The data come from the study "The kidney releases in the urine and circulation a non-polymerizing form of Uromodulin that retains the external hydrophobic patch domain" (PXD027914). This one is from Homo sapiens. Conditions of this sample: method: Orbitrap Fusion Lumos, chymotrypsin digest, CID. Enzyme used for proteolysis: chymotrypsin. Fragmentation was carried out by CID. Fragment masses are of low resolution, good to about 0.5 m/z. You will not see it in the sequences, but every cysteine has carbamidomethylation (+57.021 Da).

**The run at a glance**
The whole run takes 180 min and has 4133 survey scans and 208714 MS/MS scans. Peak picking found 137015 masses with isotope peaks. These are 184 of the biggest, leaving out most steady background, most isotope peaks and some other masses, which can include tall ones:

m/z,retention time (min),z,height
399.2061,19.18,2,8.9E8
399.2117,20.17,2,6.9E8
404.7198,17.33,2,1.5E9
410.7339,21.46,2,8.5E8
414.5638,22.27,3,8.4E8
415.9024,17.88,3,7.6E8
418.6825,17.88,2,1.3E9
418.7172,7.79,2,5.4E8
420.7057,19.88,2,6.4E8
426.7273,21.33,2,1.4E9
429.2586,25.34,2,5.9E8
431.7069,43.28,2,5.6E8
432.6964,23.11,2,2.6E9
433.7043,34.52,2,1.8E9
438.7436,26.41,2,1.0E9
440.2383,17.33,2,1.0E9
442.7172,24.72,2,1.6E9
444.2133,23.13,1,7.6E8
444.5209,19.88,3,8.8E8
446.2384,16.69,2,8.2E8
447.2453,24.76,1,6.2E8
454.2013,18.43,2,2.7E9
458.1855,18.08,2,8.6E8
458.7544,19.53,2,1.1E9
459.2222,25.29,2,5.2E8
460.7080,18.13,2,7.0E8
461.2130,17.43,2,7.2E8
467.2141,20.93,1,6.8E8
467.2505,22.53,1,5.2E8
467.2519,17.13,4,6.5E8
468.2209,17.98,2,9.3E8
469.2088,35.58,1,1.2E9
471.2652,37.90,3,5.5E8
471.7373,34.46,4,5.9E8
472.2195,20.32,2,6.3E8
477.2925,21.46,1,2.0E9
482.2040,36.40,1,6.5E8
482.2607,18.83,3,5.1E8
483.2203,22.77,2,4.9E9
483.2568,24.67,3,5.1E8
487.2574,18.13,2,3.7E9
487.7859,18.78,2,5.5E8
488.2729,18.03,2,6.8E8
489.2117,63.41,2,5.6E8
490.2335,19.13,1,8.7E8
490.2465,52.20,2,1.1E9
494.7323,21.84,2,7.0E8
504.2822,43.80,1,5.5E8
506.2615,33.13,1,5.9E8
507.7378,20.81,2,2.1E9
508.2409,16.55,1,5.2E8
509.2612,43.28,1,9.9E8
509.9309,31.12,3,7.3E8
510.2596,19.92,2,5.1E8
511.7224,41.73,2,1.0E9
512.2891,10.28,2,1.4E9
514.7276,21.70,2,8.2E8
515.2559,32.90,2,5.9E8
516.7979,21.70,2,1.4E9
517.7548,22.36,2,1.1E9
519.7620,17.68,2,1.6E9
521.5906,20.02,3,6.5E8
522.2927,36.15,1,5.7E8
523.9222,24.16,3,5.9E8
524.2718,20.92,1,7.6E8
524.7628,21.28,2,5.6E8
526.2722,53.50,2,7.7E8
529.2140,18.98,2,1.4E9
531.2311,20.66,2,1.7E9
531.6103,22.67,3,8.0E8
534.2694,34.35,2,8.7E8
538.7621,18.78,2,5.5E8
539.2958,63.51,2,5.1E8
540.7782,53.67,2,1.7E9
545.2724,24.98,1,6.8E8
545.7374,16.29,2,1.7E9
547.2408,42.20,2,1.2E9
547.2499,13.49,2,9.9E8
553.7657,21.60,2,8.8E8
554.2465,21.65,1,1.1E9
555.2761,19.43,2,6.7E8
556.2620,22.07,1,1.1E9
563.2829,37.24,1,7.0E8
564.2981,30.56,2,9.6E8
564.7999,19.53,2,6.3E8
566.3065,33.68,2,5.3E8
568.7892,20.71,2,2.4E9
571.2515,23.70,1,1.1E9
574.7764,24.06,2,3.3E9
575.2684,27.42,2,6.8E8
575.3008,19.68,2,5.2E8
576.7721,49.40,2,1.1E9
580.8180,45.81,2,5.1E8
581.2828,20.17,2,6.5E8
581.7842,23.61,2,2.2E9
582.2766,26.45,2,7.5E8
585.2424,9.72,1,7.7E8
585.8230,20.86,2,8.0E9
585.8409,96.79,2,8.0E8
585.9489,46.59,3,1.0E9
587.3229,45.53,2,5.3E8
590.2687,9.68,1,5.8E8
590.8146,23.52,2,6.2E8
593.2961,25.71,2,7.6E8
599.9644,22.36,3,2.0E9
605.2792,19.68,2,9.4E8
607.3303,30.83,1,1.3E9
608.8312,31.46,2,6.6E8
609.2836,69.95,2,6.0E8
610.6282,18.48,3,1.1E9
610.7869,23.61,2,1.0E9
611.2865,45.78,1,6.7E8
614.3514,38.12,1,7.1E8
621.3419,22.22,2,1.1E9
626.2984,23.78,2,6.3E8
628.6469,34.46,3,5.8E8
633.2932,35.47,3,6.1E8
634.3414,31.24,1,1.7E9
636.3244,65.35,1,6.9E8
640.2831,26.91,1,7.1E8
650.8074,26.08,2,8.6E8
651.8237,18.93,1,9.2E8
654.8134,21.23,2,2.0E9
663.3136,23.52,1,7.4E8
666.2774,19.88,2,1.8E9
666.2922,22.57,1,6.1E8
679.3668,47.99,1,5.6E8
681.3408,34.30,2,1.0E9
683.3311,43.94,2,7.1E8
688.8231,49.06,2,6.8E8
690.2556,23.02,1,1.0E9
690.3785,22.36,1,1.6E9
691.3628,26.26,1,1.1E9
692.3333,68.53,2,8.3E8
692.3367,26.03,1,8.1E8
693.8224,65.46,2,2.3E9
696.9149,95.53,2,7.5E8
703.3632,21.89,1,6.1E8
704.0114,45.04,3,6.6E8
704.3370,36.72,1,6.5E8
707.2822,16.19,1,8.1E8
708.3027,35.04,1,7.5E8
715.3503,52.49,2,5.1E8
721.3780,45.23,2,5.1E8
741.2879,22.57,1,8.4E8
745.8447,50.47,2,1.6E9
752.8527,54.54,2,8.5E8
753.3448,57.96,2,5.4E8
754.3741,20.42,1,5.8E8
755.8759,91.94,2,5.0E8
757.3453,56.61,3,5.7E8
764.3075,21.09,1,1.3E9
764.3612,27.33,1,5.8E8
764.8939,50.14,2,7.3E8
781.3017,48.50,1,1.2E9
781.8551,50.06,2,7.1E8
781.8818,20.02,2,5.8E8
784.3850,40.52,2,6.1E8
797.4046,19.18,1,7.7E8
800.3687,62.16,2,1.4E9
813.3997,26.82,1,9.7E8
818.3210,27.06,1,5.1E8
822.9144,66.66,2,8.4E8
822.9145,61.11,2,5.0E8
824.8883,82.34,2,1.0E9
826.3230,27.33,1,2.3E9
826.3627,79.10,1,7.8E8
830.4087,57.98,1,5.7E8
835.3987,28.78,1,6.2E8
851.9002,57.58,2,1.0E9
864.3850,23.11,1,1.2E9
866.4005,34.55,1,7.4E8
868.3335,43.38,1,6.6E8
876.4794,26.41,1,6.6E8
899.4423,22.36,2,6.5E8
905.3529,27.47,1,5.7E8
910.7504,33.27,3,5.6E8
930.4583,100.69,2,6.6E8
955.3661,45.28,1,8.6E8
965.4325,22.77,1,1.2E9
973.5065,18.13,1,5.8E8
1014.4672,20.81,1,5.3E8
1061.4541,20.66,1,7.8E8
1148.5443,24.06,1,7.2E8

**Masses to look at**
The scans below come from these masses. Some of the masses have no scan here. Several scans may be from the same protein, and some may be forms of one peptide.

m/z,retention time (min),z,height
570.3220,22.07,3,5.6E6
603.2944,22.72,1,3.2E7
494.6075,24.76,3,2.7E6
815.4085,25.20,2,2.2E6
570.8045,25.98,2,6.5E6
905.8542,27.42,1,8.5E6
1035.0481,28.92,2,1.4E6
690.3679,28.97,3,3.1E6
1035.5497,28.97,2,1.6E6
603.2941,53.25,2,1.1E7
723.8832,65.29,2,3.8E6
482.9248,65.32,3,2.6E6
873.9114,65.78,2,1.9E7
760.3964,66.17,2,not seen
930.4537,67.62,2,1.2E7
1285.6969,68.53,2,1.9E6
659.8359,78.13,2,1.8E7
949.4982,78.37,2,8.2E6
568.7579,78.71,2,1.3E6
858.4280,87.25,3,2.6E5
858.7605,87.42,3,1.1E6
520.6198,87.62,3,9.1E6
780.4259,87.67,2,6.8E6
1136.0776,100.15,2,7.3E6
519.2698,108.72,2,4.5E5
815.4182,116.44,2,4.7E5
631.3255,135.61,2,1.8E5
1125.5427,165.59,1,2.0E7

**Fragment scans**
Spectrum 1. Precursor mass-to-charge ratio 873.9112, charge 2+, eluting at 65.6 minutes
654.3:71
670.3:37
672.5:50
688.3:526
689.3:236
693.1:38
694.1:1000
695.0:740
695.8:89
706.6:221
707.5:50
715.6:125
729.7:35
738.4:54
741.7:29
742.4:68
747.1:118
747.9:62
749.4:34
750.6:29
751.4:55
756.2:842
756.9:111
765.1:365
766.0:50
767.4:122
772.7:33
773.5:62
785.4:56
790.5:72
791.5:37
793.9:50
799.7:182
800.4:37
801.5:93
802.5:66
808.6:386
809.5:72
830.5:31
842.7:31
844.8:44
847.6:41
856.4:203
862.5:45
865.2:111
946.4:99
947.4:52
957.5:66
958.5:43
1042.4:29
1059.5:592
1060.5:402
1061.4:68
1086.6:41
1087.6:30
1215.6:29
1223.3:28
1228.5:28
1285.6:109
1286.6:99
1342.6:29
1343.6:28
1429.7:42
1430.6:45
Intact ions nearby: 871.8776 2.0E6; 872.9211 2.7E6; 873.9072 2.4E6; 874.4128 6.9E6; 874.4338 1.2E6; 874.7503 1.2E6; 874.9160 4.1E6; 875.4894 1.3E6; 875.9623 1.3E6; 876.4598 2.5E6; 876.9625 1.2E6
Matched peaks:
ion	m/z
y7-H2O	670.3
y7	688.3
y7 isotope	689.3
b13^2	715.6
b14^2	765.1
y8	801.5
b15^2	808.6
p-H2O^2	865.2
b8	946.4
b8 isotope	947.4
y9	957.5
y9 isotope	958.5
b9-NH3	1042.4
b9	1059.5
b9 isotope	1060.5
y10	1086.6
y10 isotope	1087.6
y11	1215.6
b11	1285.6
b11 isotope	1286.6
b12	1342.6
b13	1429.7
b13 isotope	1430.6
Call: DSSNQEERLPEGSVSL
Probability: 99%
Source protein: Inter-alpha-trypsin inhibitor heavy chain H4 (ITIH4, Q14624)

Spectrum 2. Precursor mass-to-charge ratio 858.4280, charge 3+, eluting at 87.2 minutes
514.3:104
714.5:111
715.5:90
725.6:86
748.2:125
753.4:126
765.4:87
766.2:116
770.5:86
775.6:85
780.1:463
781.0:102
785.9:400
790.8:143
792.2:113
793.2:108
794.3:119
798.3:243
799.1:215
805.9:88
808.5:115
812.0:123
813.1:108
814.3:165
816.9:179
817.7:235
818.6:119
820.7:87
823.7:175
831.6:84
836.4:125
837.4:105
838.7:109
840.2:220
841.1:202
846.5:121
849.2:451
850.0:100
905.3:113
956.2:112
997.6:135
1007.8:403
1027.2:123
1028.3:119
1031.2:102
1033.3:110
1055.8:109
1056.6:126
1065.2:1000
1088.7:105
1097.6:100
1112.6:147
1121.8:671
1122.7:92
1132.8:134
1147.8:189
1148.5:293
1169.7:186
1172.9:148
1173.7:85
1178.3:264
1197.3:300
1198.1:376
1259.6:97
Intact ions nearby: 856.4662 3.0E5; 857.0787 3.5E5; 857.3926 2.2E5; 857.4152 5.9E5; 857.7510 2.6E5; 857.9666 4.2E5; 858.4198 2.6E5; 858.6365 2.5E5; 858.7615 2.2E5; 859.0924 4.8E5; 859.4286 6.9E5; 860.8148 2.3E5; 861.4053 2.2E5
Matched peaks:
ion	m/z
y21^3	785.9
b18^2	997.6
y18^2	1007.8
b19^2	1033.3
y19^2	1065.2
y20^2	1121.8
b21^2	1132.8
y21^2	1178.3
Call: SMIIDGM(+15.99)TYPGIIKEKAEAQAQY
Probability: 85%
Lower-ranked matches: anything else - 15%
Source protein: Inter-alpha-trypsin inhibitor heavy chain H4 (ITIH4, Q14624)

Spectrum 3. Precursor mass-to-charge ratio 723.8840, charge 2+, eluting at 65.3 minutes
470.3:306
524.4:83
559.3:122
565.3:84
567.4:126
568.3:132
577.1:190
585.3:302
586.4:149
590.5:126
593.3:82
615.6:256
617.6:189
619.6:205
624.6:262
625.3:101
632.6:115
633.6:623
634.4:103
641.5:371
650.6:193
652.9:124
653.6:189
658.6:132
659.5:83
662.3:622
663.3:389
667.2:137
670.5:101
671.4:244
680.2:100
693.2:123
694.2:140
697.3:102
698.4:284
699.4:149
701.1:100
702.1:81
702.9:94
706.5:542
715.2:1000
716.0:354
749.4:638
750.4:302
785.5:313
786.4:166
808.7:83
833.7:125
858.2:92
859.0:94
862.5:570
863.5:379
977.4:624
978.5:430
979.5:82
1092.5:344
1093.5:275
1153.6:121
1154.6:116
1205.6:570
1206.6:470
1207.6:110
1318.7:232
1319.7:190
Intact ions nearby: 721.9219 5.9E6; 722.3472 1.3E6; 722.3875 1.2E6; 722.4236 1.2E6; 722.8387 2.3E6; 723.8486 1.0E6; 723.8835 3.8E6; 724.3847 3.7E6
Matched peaks:
ion	m/z
b4	470.3
y4	565.3
b5-H2O	567.4
b5-NH3	568.3
b5	585.3
b5 isotope	586.4
b11^2	641.5
y5	662.3
b6	698.4
b6 isotope	699.4
p-H2O^2	715.2
y6	749.4
y6 isotope	750.4
b7	785.5
b7 isotope	786.4
y7	862.5
y7 isotope	863.5
y8	977.4
y8 isotope	978.5
y9	1092.5
y9 isotope	1093.5
b10	1153.6
y10	1205.6
y10 isotope	1206.6
y11	1318.7
y11 isotope	1319.7
Call: KILDDLSPRDQF
Probability: 99%
Source protein: Inter-alpha-trypsin inhibitor heavy chain H4 (ITIH4, Q14624)

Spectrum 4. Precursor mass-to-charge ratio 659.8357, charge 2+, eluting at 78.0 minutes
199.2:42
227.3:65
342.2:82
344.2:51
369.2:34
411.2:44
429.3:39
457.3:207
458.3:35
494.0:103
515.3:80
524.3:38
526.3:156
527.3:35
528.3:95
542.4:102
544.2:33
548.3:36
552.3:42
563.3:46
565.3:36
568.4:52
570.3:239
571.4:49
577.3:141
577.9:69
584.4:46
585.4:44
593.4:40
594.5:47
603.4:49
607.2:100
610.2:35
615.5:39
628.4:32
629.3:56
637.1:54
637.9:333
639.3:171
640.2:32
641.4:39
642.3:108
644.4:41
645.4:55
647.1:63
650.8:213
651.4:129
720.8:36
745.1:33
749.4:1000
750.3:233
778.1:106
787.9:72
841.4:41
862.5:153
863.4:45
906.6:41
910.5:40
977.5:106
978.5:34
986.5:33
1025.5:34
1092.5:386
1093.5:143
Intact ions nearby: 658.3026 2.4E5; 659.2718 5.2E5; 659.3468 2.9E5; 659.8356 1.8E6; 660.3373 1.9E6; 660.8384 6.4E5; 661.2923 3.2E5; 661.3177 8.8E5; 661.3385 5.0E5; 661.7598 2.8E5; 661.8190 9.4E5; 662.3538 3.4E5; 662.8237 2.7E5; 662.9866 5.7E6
Against scan 3, the neutral mass is about 128.10 Da lighter. Recurring here: scan 3's y4, y6, y7, y8 and y9. Moved by the same mass, divided by the ion's charge: that scan's b4 to 342.2 (b3 here), b5 to 457.3 (b4 here), b6 to 570.3 (b5 here), b10 to 1025.5 (b9 here), b11^2 to 577.3 (b10^2 here).
Matched peaks:
ion	m/z
a2	199.2
b2	227.3
b3	342.2
a4	429.3
b4	457.3
b4 isotope	458.3
a5	542.4
y4-NH3	548.3
b5-H2O	552.3
y4	565.3
b5	570.3
b5 isotope	571.4
b10^2	577.3
y10^2	603.4
a6	629.3
b6-H2O	639.3
b6-H2O isotope	640.2
y5-NH3	645.4
p-H2O^2	650.8
y6	749.4
y6 isotope	750.3
y7	862.5
y7 isotope	863.4
b8	910.5
y8	977.5
y8 isotope	978.5
b9	1025.5
y9	1092.5
y9 isotope	1093.5
Call: ILDDLSPRDQF
Probability: 99%
Source protein: Inter-alpha-trypsin inhibitor heavy chain H4 (ITIH4, Q14624)

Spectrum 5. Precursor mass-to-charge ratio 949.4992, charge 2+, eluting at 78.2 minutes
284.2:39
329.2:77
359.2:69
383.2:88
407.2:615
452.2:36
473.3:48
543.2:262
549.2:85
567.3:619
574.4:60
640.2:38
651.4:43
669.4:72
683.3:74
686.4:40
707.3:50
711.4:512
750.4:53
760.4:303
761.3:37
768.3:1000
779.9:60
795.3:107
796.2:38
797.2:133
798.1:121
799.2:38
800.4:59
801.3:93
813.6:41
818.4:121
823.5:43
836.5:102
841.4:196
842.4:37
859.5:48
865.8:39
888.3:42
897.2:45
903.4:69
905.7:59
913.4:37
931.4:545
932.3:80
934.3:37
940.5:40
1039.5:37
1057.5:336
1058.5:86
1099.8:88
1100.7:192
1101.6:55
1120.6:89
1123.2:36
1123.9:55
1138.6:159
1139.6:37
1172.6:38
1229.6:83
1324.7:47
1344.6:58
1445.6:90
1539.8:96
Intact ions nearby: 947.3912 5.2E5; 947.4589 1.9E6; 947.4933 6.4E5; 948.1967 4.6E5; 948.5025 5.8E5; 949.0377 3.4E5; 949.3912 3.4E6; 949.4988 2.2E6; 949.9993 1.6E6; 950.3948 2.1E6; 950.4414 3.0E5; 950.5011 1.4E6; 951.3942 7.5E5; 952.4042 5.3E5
Matched peaks:
ion	m/z
y3	359.2
y4	473.3
y5	574.4
b6-H2O	651.4
b6	669.4
y6-NH3	686.4
y7	760.4
y7 isotope	761.3
y15^2	779.9
a8	813.6
b8-H2O	823.5
y16^2	836.5
b8	841.4
y8	859.5
p-H2O^2	940.5
y10	1057.5
y10 isotope	1058.5
b11-H2O	1120.6
b11	1138.6
b11 isotope	1139.6
y11	1172.6
y12	1229.6
b13	1324.7
y13	1344.6
y14	1445.6
b15	1539.8
Call: IILLTDGDPTVGETNPRS
Probability: 99%
Source protein: Inter-alpha-trypsin inhibitor heavy chain H4 (ITIH4, Q14624)

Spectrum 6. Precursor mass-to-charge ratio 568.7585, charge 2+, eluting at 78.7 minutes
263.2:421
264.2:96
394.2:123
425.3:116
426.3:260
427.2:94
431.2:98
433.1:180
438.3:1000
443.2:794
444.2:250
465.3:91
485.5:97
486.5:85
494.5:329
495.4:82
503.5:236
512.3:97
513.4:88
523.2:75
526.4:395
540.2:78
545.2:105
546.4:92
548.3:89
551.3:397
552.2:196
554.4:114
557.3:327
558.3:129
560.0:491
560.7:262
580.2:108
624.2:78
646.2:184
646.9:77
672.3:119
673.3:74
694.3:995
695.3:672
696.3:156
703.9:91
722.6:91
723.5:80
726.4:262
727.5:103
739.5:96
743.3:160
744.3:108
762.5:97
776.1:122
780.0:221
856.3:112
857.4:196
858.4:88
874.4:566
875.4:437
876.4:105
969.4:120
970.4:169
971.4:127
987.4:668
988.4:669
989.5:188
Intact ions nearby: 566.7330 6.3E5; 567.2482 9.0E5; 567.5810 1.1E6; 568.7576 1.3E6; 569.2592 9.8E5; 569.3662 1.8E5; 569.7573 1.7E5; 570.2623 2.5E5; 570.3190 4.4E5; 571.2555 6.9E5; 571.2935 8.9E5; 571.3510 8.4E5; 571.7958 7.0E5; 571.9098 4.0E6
Matched peaks:
ion	m/z
y2	263.2
y3	394.2
b5-H2O	425.3
b5-NH3	426.3
b5-NH3 isotope	427.2
b5	443.2
b5 isotope	444.2
y4	465.3
b6-NH3	540.2
b6	557.3
b6 isotope	558.3
p-H2O^2	560.0
y5	580.2
b7	672.3
y6	694.3
b8	743.3
b9-H2O	856.3
b9-NH3	857.4
b9-NH3 isotope	858.4
b9	874.4
b10-H2O	969.4
b10-NH3	970.4
b10-NH3 isotope	971.4
b10	987.4
Call: GGTNINDAMLM
Probability: 99%
Source protein: Inter-alpha-trypsin inhibitor heavy chain H4 (ITIH4, Q14624)

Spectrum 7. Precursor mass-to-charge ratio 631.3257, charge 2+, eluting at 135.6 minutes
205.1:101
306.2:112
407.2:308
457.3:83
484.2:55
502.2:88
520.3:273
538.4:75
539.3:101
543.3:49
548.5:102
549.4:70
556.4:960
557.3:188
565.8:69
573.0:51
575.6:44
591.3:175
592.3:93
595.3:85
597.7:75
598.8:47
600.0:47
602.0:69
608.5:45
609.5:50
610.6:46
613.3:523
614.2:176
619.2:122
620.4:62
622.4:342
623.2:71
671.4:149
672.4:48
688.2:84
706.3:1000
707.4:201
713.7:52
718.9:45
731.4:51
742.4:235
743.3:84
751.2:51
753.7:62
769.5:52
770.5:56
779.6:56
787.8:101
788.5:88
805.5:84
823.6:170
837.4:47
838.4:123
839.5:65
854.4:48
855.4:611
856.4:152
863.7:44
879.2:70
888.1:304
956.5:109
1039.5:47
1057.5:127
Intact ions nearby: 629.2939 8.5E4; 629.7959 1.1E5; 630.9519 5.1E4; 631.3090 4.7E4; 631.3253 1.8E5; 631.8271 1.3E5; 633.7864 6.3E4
Matched peaks:
ion	m/z
y1	205.1
y2	306.2
y3	407.2
b4	457.3
y4-H2O	502.2
y4	520.3
b5-H2O	538.4
b5-NH3	539.3
b5	556.4
b5 isotope	557.3
y5	591.3
p-H2O^2	622.4
b6	671.4
b6 isotope	672.4
y6	706.3
y6 isotope	707.4
b7	742.4
b7 isotope	743.3
y7	805.5
b8-H2O	837.4
b8-NH3	838.4
b8-NH3 isotope	839.5
b8	855.4
b8 isotope	856.4
b9	956.5
b10-H2O	1039.5
b10	1057.5
Call: TNQLVDALTTW
Probability: 99%
Source protein: Inter-alpha-trypsin inhibitor heavy chain H4 (ITIH4, Q14624)

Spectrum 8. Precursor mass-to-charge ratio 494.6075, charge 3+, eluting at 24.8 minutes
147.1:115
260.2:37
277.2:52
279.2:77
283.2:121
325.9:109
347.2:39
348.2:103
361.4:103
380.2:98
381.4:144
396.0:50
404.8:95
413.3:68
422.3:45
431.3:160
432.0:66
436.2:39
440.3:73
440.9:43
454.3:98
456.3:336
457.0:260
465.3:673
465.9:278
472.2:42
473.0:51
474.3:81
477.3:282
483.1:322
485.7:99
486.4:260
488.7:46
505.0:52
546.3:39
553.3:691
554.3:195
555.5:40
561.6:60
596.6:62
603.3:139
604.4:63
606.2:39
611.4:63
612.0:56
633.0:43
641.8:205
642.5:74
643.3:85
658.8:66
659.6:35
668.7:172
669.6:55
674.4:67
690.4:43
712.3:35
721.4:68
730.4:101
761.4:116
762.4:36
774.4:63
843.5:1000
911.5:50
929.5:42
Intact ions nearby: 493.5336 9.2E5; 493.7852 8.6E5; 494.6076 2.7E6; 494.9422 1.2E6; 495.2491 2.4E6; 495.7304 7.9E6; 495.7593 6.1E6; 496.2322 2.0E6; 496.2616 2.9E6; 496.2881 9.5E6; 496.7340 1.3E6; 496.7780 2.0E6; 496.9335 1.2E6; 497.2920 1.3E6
Matched peaks:
ion	m/z
y1	147.1
b5^2	277.2
b6^2	325.9
b7^2	361.4
y7^2	381.4
b8^2	404.8
b9-H2O^2	431.3
b9^2	440.3
b4	454.3
y4-H2O	456.3
y9^2	465.3
y4	474.3
b5	553.3
b5 isotope	554.3
y5	603.3
y5 isotope	604.4
b12^2	611.4
b13^2	668.7
y6	674.4
b7	721.4
y7	761.4
y7 isotope	762.4
y9-H2O	911.5
y9	929.5
Call: RPSLVPASAENVNK
Probability: 99%
Source protein: Inter-alpha-trypsin inhibitor heavy chain H4 (ITIH4, Q14624)

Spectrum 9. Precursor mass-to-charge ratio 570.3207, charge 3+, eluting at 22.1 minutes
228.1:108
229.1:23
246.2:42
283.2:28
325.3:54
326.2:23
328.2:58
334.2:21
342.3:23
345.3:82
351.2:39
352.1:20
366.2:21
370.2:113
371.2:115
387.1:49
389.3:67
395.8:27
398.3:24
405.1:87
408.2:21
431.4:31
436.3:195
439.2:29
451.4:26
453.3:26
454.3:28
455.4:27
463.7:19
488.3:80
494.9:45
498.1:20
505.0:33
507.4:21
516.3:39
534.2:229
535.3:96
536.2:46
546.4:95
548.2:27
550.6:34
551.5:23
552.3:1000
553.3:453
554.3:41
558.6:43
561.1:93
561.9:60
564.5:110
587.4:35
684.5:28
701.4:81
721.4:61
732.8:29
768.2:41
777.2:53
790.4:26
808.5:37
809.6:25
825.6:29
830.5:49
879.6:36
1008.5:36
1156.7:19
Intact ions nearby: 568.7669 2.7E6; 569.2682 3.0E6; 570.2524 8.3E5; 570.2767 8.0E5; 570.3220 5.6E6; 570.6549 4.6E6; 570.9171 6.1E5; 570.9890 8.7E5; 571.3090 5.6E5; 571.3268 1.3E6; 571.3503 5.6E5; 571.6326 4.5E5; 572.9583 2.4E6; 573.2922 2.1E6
Compared with scan 8, this peptide measures about 227.14 Da heavier. The peaks in common include that scan's b4, b7 and b8^2. Shifted by that mass, divided by the ion's charge: scan 8's y4 to 701.4 (y6 here), y5 to 830.5 (y7 here), y7^2 to 494.9 (y9^2 here), y9 to 1156.7 (y11 here).
Matched peaks:
ion	m/z
y2	246.2
y6^2	351.2
b8^2	405.1
b4-H2O	436.3
b4	454.3
y4	488.3
y9^2	494.9
p-H2O^3	564.5
y5	587.4
y6	701.4
b7	721.4
b8-H2O	790.4
b8	808.5
b8 isotope	809.6
y7	830.5
b9	879.6
b10	1008.5
y11	1156.7
Call: RPSLVPASAENVNKAR
Probability: 99%
Source protein: Inter-alpha-trypsin inhibitor heavy chain H4 (ITIH4, Q14624)

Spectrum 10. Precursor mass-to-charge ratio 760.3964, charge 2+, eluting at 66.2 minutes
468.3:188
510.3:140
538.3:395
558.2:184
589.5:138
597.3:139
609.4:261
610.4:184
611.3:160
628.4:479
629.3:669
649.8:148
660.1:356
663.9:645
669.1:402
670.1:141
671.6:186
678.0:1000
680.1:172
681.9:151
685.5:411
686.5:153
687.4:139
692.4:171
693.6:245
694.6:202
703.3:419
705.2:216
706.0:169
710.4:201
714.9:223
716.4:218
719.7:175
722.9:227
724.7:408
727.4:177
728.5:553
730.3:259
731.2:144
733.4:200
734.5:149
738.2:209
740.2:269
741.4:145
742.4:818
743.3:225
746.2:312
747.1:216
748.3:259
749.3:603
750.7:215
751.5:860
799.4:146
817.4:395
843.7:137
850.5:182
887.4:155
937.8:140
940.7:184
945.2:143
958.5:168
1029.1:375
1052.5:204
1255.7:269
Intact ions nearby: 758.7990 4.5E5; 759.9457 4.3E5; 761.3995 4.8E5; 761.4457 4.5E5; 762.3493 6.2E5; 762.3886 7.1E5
Matched peaks:
ion	m/z
b5	468.3
b12^2	628.4
b13^2	678.0
y6-H2O	685.5
y6-H2O isotope	686.5
y6	703.3
y13^2	724.7
p-H2O^2	751.5
b8-H2O	799.4
b8	817.4
y7	850.5
y9	1052.5
b12	1255.7
Call: APEGLTTM(+15.99)PKNVVF
Probability: 95%
Source protein: Inter-alpha-trypsin inhibitor heavy chain H4 (ITIH4, Q14624)

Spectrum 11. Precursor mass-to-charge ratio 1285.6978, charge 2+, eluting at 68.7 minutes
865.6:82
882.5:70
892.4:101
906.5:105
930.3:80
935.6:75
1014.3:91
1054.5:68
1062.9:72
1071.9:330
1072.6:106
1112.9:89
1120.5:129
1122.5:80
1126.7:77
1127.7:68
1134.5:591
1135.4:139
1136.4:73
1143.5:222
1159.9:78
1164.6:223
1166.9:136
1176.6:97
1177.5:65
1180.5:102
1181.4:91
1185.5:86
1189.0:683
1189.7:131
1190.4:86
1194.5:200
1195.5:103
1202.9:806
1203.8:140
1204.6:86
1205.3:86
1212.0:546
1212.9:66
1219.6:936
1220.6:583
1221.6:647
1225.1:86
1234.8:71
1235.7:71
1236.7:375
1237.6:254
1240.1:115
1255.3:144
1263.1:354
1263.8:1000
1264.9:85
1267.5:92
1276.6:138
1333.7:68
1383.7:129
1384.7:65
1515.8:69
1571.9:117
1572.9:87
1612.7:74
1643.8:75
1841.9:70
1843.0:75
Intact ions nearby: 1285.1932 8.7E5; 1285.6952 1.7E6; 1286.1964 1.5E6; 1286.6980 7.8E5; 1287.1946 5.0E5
Matched peaks: no ion series assigned
Call: unassigned

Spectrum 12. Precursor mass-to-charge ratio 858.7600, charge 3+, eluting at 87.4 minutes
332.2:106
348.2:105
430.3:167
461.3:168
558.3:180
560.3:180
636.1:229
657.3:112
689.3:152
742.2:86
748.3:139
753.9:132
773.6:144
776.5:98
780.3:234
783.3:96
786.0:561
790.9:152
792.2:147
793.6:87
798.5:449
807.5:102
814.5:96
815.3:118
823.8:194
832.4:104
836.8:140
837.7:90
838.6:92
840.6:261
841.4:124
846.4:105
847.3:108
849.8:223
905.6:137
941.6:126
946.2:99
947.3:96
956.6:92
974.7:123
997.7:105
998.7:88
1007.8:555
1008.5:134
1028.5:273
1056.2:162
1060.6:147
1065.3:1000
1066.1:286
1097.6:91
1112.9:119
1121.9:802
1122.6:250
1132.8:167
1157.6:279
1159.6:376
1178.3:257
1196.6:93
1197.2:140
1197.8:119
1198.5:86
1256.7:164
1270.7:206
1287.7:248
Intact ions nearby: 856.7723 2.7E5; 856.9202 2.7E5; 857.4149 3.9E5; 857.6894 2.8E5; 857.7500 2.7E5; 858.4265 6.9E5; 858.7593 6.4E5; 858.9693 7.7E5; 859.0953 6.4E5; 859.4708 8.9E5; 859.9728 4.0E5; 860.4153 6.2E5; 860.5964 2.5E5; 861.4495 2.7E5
Matched peaks:
ion	m/z
b3	332.2
b5	560.3
y20^3	748.3
y14^2	773.6
y7	780.3
y21^3	786.0
b22^3	798.5
y16^2	905.6
b18^2	997.7
y18^2	1007.8
b9	1028.5
y19^2	1065.3
y20^2	1121.9
b21^2	1132.8
y21^2	1178.3
b22^2	1196.6
Call: SMIIDGM(+15.99)TYPGIIKEKAEAQAQY with an M+1 precursor
Probability: 90%
Source protein: Inter-alpha-trypsin inhibitor heavy chain H4 (ITIH4, Q14624)

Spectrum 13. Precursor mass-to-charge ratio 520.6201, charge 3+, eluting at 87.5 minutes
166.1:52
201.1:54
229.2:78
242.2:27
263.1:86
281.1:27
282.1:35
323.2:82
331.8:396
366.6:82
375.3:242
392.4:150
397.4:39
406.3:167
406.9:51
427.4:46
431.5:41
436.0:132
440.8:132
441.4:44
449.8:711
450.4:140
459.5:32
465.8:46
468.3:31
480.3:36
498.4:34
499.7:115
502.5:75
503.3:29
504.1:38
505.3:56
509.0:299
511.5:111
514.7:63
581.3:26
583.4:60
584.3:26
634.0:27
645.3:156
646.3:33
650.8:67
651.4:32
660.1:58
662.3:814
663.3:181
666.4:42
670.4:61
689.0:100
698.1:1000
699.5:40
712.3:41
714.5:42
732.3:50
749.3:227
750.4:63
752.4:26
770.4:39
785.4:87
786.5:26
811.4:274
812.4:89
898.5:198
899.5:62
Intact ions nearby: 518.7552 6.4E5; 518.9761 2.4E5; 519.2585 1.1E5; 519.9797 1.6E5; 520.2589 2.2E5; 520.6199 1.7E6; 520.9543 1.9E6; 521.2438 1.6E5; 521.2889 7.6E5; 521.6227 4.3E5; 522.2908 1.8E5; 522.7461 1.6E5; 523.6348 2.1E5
Compared with scan 3, this peptide measures about 113.09 Da heavier. Recurring here: that scan's y5 and y6. Moved by the same mass, divided by the ion's charge: scan 3's b4 to 583.4 (b5 here), b6 to 811.4 (b7 here), b7 to 898.5 (b8 here), b11^2 to 698.1 (b12^2 here).
Matched peaks:
ion	m/z
y1	166.1
b2	242.2
y5^2	331.8
y6^2	375.3
b7^2	406.3
b8-H2O^2	440.8
b8^2	449.8
b4	468.3
b9^2	498.4
b5	583.4
b5 isotope	584.3
b11^2	634.0
y5-NH3	645.3
y5-NH3 isotope	646.3
y5	662.3
y5 isotope	663.3
b12-H2O^2	689.0
b12^2	698.1
y6-NH3	732.3
y6	749.3
y6 isotope	750.4
b7	811.4
b7 isotope	812.4
b8	898.5
b8 isotope	899.5
Call: IKILDDLSPRDQF
Probability: 99%
Source protein: Inter-alpha-trypsin inhibitor heavy chain H4 (ITIH4, Q14624)

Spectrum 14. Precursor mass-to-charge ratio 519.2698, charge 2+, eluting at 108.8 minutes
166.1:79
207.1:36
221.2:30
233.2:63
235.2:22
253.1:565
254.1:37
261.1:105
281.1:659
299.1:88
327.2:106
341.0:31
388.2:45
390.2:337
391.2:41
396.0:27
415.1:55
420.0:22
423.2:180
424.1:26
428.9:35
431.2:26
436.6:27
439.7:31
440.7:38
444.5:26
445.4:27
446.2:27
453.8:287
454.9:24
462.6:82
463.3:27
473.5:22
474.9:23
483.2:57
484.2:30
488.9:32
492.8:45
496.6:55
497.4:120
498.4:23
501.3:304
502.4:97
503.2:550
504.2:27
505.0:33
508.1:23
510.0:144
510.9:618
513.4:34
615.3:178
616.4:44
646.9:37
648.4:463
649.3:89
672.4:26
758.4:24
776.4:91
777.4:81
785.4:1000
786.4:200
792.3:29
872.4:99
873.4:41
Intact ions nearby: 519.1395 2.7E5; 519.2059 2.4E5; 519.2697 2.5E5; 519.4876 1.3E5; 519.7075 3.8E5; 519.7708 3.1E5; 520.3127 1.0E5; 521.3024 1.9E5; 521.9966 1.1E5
Matched peaks:
ion	m/z
y1	166.1
a2	233.2
y2-H2O	235.2
y2	253.1
b2	261.1
b3	390.2
b3 isotope	391.2
y4	423.2
y4 isotope	424.1
p-H2O^2	510.0
b5	615.3
b5 isotope	616.4
y6	648.4
y6 isotope	649.3
b6	672.4
y7	777.4
b7	785.4
b7 isotope	786.4
b8	872.4
b8 isotope	873.4
Call: IFEPQGISF
Probability: 99%
Source protein: Inter-alpha-trypsin inhibitor heavy chain H4 (ITIH4, Q14624)

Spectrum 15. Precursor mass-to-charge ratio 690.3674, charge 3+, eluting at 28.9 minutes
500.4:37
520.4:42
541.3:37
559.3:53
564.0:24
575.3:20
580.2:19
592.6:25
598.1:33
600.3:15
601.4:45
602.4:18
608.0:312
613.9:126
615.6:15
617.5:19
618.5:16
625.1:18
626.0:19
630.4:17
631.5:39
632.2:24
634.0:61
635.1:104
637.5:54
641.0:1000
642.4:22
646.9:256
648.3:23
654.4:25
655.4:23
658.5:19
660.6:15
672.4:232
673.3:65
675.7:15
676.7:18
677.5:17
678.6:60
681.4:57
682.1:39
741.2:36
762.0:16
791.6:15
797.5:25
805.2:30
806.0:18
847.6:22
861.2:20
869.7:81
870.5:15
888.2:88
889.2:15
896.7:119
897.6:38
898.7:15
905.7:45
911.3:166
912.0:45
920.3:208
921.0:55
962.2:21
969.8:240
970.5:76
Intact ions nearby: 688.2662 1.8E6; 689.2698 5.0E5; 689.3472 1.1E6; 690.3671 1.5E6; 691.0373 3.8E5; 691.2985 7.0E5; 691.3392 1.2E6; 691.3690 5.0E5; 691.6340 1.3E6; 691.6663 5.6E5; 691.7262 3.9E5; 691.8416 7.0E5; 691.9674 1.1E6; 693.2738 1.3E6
Matched peaks:
ion	m/z
b16^3	613.9
y11-H2O^2	635.1
b17^3	646.9
b15^2	869.7
b16-H2O^2 or b8	911.3
b16^2	920.3
b17^2	969.8
Call: KPTLSQQQKSPEQQETVL
Probability: 99%
Source protein: Inter-alpha-trypsin inhibitor heavy chain H4 (ITIH4, Q14624)

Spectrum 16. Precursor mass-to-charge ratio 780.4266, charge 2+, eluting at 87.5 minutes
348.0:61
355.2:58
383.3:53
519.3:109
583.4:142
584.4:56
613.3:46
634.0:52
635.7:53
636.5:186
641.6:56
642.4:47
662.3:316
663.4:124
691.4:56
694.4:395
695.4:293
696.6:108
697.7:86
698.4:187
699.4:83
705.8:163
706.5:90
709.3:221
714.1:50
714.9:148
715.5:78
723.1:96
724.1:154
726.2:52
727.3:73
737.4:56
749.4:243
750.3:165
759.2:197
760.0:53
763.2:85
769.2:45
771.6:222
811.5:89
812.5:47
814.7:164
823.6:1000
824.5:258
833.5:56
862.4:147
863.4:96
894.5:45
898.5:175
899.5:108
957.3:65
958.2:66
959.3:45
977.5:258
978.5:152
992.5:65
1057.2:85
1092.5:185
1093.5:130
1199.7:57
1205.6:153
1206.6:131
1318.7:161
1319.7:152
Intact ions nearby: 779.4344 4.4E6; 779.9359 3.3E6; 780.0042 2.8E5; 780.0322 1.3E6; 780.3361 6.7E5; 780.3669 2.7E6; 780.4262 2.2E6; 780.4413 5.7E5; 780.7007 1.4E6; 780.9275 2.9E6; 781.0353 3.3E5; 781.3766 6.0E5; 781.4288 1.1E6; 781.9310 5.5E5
The same neutral mass as scan 13, in a different charge state and at about the same time. Recurring here: scan 13's b5, b7, b8, y5 and y6.
Matched peaks:
ion	m/z
b3	355.2
b5	583.4
b5 isotope	584.4
y5	662.3
y5 isotope	663.4
b6	698.4
b6 isotope	699.4
y12^2	724.1
y6	749.4
p-H2O^2	771.6
b7	811.5
b7 isotope	812.5
y7	862.4
y7 isotope	863.4
b8	898.5
b8 isotope	899.5
y8	977.5
y8 isotope	978.5
y9	1092.5
y9 isotope	1093.5
y10	1205.6
y10 isotope	1206.6
y11	1318.7
y11 isotope	1319.7
Call: IKILDDLSPRDQF
Probability: 99%
Source protein: Inter-alpha-trypsin inhibitor heavy chain H4 (ITIH4, Q14624)

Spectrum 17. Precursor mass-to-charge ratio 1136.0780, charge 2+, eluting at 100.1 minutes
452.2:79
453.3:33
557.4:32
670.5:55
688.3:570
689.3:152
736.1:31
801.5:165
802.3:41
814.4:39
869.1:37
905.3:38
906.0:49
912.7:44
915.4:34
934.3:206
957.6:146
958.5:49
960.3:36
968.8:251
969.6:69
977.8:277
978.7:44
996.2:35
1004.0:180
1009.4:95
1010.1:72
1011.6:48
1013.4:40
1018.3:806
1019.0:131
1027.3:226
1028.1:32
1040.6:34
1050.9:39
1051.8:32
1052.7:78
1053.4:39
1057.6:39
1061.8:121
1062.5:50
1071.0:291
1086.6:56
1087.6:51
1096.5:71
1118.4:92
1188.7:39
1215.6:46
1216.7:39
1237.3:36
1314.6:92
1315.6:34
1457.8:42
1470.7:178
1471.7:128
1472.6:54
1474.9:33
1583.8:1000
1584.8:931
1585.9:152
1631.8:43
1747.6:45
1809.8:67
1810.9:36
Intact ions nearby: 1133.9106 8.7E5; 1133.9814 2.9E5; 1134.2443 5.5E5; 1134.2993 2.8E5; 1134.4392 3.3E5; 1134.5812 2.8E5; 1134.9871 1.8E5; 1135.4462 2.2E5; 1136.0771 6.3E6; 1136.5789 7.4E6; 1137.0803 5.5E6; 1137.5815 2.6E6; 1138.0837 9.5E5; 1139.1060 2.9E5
Against scan 1, the neutral mass is about 524.33 Da heavier. The peaks in common include scan 1's y7, y8, y9, y10 and y11. Moved by the same mass, divided by the ion's charge: scan 1's b8 to 1470.7 (b13 here), b9 to 1583.8 (b14 here), b11 to 1809.8 (b16 here), b14^2 to 1027.3 (b19^2 here), b15^2 to 1071.0 (b20^2 here).
Matched peaks:
ion	m/z
y7	688.3
y7 isotope	689.3
y8	801.5
y8 isotope	802.3
b8	814.4
b17^2	934.3
y9	957.6
y9 isotope	958.5
b19-H2O^2	1018.3
b19^2	1027.3
b20^2	1071.0
y10	1086.6
y11	1215.6
y11 isotope	1216.7
b12	1314.6
b12 isotope	1315.6
y13	1457.8
b13	1470.7
b13 isotope	1471.7
b14	1583.8
b14 isotope	1584.8
y15	1631.8
b16	1809.8
b16 isotope	1810.9
Call: AVQLLDSSNQEERLPEGSVSL
Probability: 99%
Source protein: Inter-alpha-trypsin inhibitor heavy chain H4 (ITIH4, Q14624)

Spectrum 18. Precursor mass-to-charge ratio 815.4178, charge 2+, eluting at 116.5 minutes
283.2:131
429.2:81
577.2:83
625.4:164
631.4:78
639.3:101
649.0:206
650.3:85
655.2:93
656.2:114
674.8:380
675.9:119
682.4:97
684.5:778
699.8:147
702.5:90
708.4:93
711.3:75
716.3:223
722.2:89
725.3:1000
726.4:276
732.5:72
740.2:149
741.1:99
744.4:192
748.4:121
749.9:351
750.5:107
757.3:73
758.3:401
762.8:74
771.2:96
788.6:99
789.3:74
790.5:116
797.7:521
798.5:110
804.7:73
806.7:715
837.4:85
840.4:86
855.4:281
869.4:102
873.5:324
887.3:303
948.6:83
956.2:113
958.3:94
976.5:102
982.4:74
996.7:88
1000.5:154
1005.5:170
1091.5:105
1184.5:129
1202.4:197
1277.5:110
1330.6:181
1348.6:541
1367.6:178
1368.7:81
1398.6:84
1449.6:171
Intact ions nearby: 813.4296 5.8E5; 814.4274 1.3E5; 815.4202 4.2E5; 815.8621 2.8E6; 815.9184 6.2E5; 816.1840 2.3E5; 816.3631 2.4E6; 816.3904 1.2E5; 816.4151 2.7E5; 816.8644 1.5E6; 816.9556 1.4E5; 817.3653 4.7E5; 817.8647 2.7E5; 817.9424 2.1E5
Matched peaks:
ion	m/z
b7	625.4
b8	682.4
a9	711.3
y7	790.5
p-H2O^2	806.7
b10	840.4
y9	948.6
y10	1005.5
b15	1367.6
b15 isotope	1368.7
Call: AAGIQALGGTNINDAML
Probability: 90%
Source protein: Inter-alpha-trypsin inhibitor heavy chain H4 (ITIH4, Q14624)

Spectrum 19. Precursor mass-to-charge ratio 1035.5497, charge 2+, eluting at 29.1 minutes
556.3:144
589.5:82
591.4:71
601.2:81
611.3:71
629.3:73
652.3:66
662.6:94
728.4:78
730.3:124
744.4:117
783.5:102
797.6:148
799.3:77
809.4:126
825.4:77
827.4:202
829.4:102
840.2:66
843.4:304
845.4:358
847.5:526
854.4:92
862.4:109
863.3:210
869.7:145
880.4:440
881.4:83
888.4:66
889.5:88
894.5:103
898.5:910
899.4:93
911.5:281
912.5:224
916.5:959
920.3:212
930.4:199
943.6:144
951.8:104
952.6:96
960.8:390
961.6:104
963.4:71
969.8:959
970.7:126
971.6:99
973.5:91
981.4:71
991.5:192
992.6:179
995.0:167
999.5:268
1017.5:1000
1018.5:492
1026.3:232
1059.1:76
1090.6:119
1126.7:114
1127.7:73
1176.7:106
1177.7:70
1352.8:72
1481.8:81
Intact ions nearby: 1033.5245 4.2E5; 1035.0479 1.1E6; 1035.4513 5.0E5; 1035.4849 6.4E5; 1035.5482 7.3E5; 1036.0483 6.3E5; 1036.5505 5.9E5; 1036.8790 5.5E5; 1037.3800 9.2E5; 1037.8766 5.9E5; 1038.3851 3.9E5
Matched peaks:
ion	m/z
y5	589.5
b7	783.5
y7-NH3	829.4
b8-NH3	894.5
b8	911.5
y8	943.6
b17^2	969.8
p-H2O^2	1026.3
b10	1126.7
b10 isotope	1127.7
b12	1352.8
Call: KPTLSQQQKSPEQQETVL with an M+1 precursor
Probability: 99%
Source protein: Inter-alpha-trypsin inhibitor heavy chain H4 (ITIH4, Q14624)

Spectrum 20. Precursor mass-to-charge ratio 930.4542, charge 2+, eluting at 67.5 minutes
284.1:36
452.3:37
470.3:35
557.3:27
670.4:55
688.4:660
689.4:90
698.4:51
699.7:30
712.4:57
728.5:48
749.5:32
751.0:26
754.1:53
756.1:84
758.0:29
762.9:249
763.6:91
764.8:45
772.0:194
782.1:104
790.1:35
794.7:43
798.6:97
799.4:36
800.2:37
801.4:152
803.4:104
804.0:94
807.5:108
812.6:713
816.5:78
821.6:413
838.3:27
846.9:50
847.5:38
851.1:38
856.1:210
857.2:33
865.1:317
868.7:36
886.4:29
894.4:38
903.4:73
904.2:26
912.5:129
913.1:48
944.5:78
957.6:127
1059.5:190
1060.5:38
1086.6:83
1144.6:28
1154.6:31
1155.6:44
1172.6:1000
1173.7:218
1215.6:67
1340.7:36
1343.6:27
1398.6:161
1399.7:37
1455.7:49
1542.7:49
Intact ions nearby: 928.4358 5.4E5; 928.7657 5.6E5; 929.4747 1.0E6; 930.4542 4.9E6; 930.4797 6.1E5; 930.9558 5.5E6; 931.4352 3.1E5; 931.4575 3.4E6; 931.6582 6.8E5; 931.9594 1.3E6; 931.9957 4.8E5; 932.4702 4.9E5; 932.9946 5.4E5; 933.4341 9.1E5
Against scan 1, this peptide measures about 113.09 Da heavier. Shared peaks include that scan's y7, y8, y9, y10 and y11. Moved by the same mass: that scan's b8 to 1059.5 (b9 here), b9 to 1172.6 (b10 here), b11 to 1398.6 (b12 here), b12 to 1455.7 (b13 here), b13 to 1542.7 (b14 here).
Matched peaks:
ion	m/z
y7-H2O	670.4
y7	688.4
y7 isotope	689.4
b14-H2O^2	762.9
b14^2	772.0
y8	801.4
y15-H2O^2	807.5
b15-H2O^2	812.6
y15^2	816.5
b15^2	821.6
b16-H2O^2	856.1
b16^2 or y16-H2O^2	865.1
b8-NH3	886.4
b8	903.4
y9	957.6
b9	1059.5
b9 isotope	1060.5
y10	1086.6
a10	1144.6
b10-H2O	1154.6
b10-NH3	1155.6
b10	1172.6
b10 isotope	1173.7
y11	1215.6
y12	1343.6
b12	1398.6
b12 isotope	1399.7
b13	1455.7
b14	1542.7
Call: LDSSNQEERLPEGSVSL
Probability: 99%
Source protein: Inter-alpha-trypsin inhibitor heavy chain H4 (ITIH4, Q14624)

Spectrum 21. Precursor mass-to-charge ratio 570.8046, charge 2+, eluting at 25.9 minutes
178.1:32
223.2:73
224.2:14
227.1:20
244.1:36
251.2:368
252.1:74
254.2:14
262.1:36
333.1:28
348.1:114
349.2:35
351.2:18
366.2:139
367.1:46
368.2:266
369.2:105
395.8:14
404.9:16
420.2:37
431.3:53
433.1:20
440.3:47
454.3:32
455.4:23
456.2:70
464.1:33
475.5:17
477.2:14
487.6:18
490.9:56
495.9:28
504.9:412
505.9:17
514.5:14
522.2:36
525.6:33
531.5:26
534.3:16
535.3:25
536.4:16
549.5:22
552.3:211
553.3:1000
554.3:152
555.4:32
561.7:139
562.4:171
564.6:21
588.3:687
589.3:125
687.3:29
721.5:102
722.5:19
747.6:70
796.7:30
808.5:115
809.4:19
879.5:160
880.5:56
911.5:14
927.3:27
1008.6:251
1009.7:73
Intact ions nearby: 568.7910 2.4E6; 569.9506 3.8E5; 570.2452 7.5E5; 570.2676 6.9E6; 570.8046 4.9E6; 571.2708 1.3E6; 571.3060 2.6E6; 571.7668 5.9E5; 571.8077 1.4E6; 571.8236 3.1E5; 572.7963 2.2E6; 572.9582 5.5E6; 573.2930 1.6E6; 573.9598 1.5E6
Relative to scan 8, the neutral mass is about 341.21 Da lighter. Recurring here: scan 8's b4, b5 and b7. Shifted by that mass: scan 8's y5 to 262.1 (y2 here), y6 to 333.1 (y3 here), y7 to 420.2 (y4 here), y9 to 588.3 (y6 here).
Matched peaks:
ion	m/z
y2-H2O	244.1
b2	254.2
y2	262.1
y3	333.1
y4	420.2
b4	454.3
b10^2	504.9
b5-H2O	535.3
b5	553.3
b5 isotope	554.3
p-H2O^2	561.7
y6	588.3
y6 isotope	589.3
y7	687.3
b7	721.5
b7 isotope	722.5
b8	808.5
b8 isotope	809.4
b9	879.5
b9 isotope	880.5
b10	1008.6
b10 isotope	1009.7
Call: RPSLVPASAEN
Probability: 98%
Source protein: Inter-alpha-trypsin inhibitor heavy chain H4 (ITIH4, Q14624)

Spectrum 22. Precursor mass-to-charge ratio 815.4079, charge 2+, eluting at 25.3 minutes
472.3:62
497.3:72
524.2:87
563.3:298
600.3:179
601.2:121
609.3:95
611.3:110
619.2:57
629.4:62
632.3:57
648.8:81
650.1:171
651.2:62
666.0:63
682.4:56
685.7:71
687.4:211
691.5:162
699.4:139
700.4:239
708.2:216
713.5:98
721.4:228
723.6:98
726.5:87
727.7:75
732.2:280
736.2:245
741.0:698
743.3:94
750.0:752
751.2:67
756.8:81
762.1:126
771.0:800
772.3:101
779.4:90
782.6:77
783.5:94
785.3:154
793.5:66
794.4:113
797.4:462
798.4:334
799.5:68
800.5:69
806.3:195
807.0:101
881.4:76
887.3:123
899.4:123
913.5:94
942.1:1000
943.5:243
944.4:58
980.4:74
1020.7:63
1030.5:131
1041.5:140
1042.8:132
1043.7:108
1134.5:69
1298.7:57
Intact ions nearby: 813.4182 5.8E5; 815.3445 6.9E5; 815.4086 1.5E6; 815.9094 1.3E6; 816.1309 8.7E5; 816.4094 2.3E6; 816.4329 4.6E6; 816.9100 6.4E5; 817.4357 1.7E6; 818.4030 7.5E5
Matched peaks:
ion	m/z
b4	472.3
b5	600.3
b6	687.4
y6-NH3 or b12^2	700.4
b13-H2O^2	741.0
b13^2	750.0
b8	913.5
y8	943.5
y8 isotope	944.4
y9	1030.5
b9	1041.5
b11	1298.7
Call: SQQQKSPEQQETVL
Probability: 99%
Source protein: Inter-alpha-trypsin inhibitor heavy chain H4 (ITIH4, Q14624)

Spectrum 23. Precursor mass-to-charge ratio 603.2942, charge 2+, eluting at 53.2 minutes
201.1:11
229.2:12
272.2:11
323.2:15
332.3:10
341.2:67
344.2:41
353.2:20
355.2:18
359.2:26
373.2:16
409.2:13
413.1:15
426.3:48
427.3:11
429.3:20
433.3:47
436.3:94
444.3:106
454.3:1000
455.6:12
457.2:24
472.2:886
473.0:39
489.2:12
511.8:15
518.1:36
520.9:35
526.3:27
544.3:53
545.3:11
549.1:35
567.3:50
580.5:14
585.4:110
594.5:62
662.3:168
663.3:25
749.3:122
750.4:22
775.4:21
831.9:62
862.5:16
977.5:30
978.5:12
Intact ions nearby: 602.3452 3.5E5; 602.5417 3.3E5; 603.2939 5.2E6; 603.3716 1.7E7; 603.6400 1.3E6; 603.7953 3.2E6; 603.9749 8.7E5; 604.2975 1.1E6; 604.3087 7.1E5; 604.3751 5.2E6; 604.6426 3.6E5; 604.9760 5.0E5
Relative to scan 4, the neutral mass is about 113.08 Da lighter. Shared peaks include scan 4's y6 and y8. Shifted by that mass: scan 4's b4 to 344.2 (b3 here), b5 to 457.2 (b4 here).
Matched peaks:
ion	m/z
b3	344.2
y3	409.2
b4	457.2
b5-H2O	526.3
b5	544.3
b5 isotope	545.3
p-H2O^2	594.5
y5	662.3
y5 isotope	663.3
y6	749.3
y6 isotope	750.4
y8	977.5
y8 isotope	978.5
Call: LDDLSPRDQF
Probability: 90%
Source protein: Inter-alpha-trypsin inhibitor heavy chain H4 (ITIH4, Q14624)

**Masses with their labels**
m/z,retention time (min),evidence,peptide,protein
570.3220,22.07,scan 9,RPSLVPASAENVNKAR,ITIH4
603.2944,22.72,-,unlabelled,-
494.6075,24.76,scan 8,RPSLVPASAENVNK,ITIH4
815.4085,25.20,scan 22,SQQQKSPEQQETVL,ITIH4
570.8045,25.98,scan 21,RPSLVPASAEN,ITIH4
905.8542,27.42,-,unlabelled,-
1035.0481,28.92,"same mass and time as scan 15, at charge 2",KPTLSQQQKSPEQQETVL,ITIH4
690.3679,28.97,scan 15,KPTLSQQQKSPEQQETVL,ITIH4
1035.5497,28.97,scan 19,KPTLSQQQKSPEQQETVL with an M+1 precursor,ITIH4
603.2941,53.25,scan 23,LDDLSPRDQF,ITIH4
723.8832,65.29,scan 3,KILDDLSPRDQF,ITIH4
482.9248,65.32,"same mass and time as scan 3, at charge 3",KILDDLSPRDQF,ITIH4
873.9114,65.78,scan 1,DSSNQEERLPEGSVSL,ITIH4
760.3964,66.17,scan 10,APEGLTTM(+15.99)PKNVVF,ITIH4
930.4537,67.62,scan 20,LDSSNQEERLPEGSVSL,ITIH4
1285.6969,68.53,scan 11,unlabelled,-
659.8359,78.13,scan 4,ILDDLSPRDQF,ITIH4
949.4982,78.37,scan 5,IILLTDGDPTVGETNPRS,ITIH4
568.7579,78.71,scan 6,GGTNINDAMLM,ITIH4
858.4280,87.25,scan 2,SMIIDGM(+15.99)TYPGIIKEKAEAQAQY,ITIH4
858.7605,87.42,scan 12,SMIIDGM(+15.99)TYPGIIKEKAEAQAQY with an M+1 precursor,ITIH4
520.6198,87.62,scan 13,IKILDDLSPRDQF,ITIH4
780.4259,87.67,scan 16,IKILDDLSPRDQF,ITIH4
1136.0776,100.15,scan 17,AVQLLDSSNQEERLPEGSVSL,ITIH4
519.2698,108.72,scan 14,IFEPQGISF,ITIH4
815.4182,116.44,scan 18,AAGIQALGGTNINDAML,ITIH4
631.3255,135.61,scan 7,TNQLVDALTTW,ITIH4
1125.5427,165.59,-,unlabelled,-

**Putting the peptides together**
- Scans 1, 2, 3, 4, 5, 6, 7, 8, 9, 10, 12, 13, 14, 15, 16, 17, 18, 19, 20, 21, 22 and 23: 19 peptides of Inter-alpha-trypsin inhibitor heavy chain H4 (ITIH4, Q14624). These scans cover residues 83-105, 178-186, 195-205, 216-233, 264-277, 298-310, 323-338 and 341-397 of its 930 residues.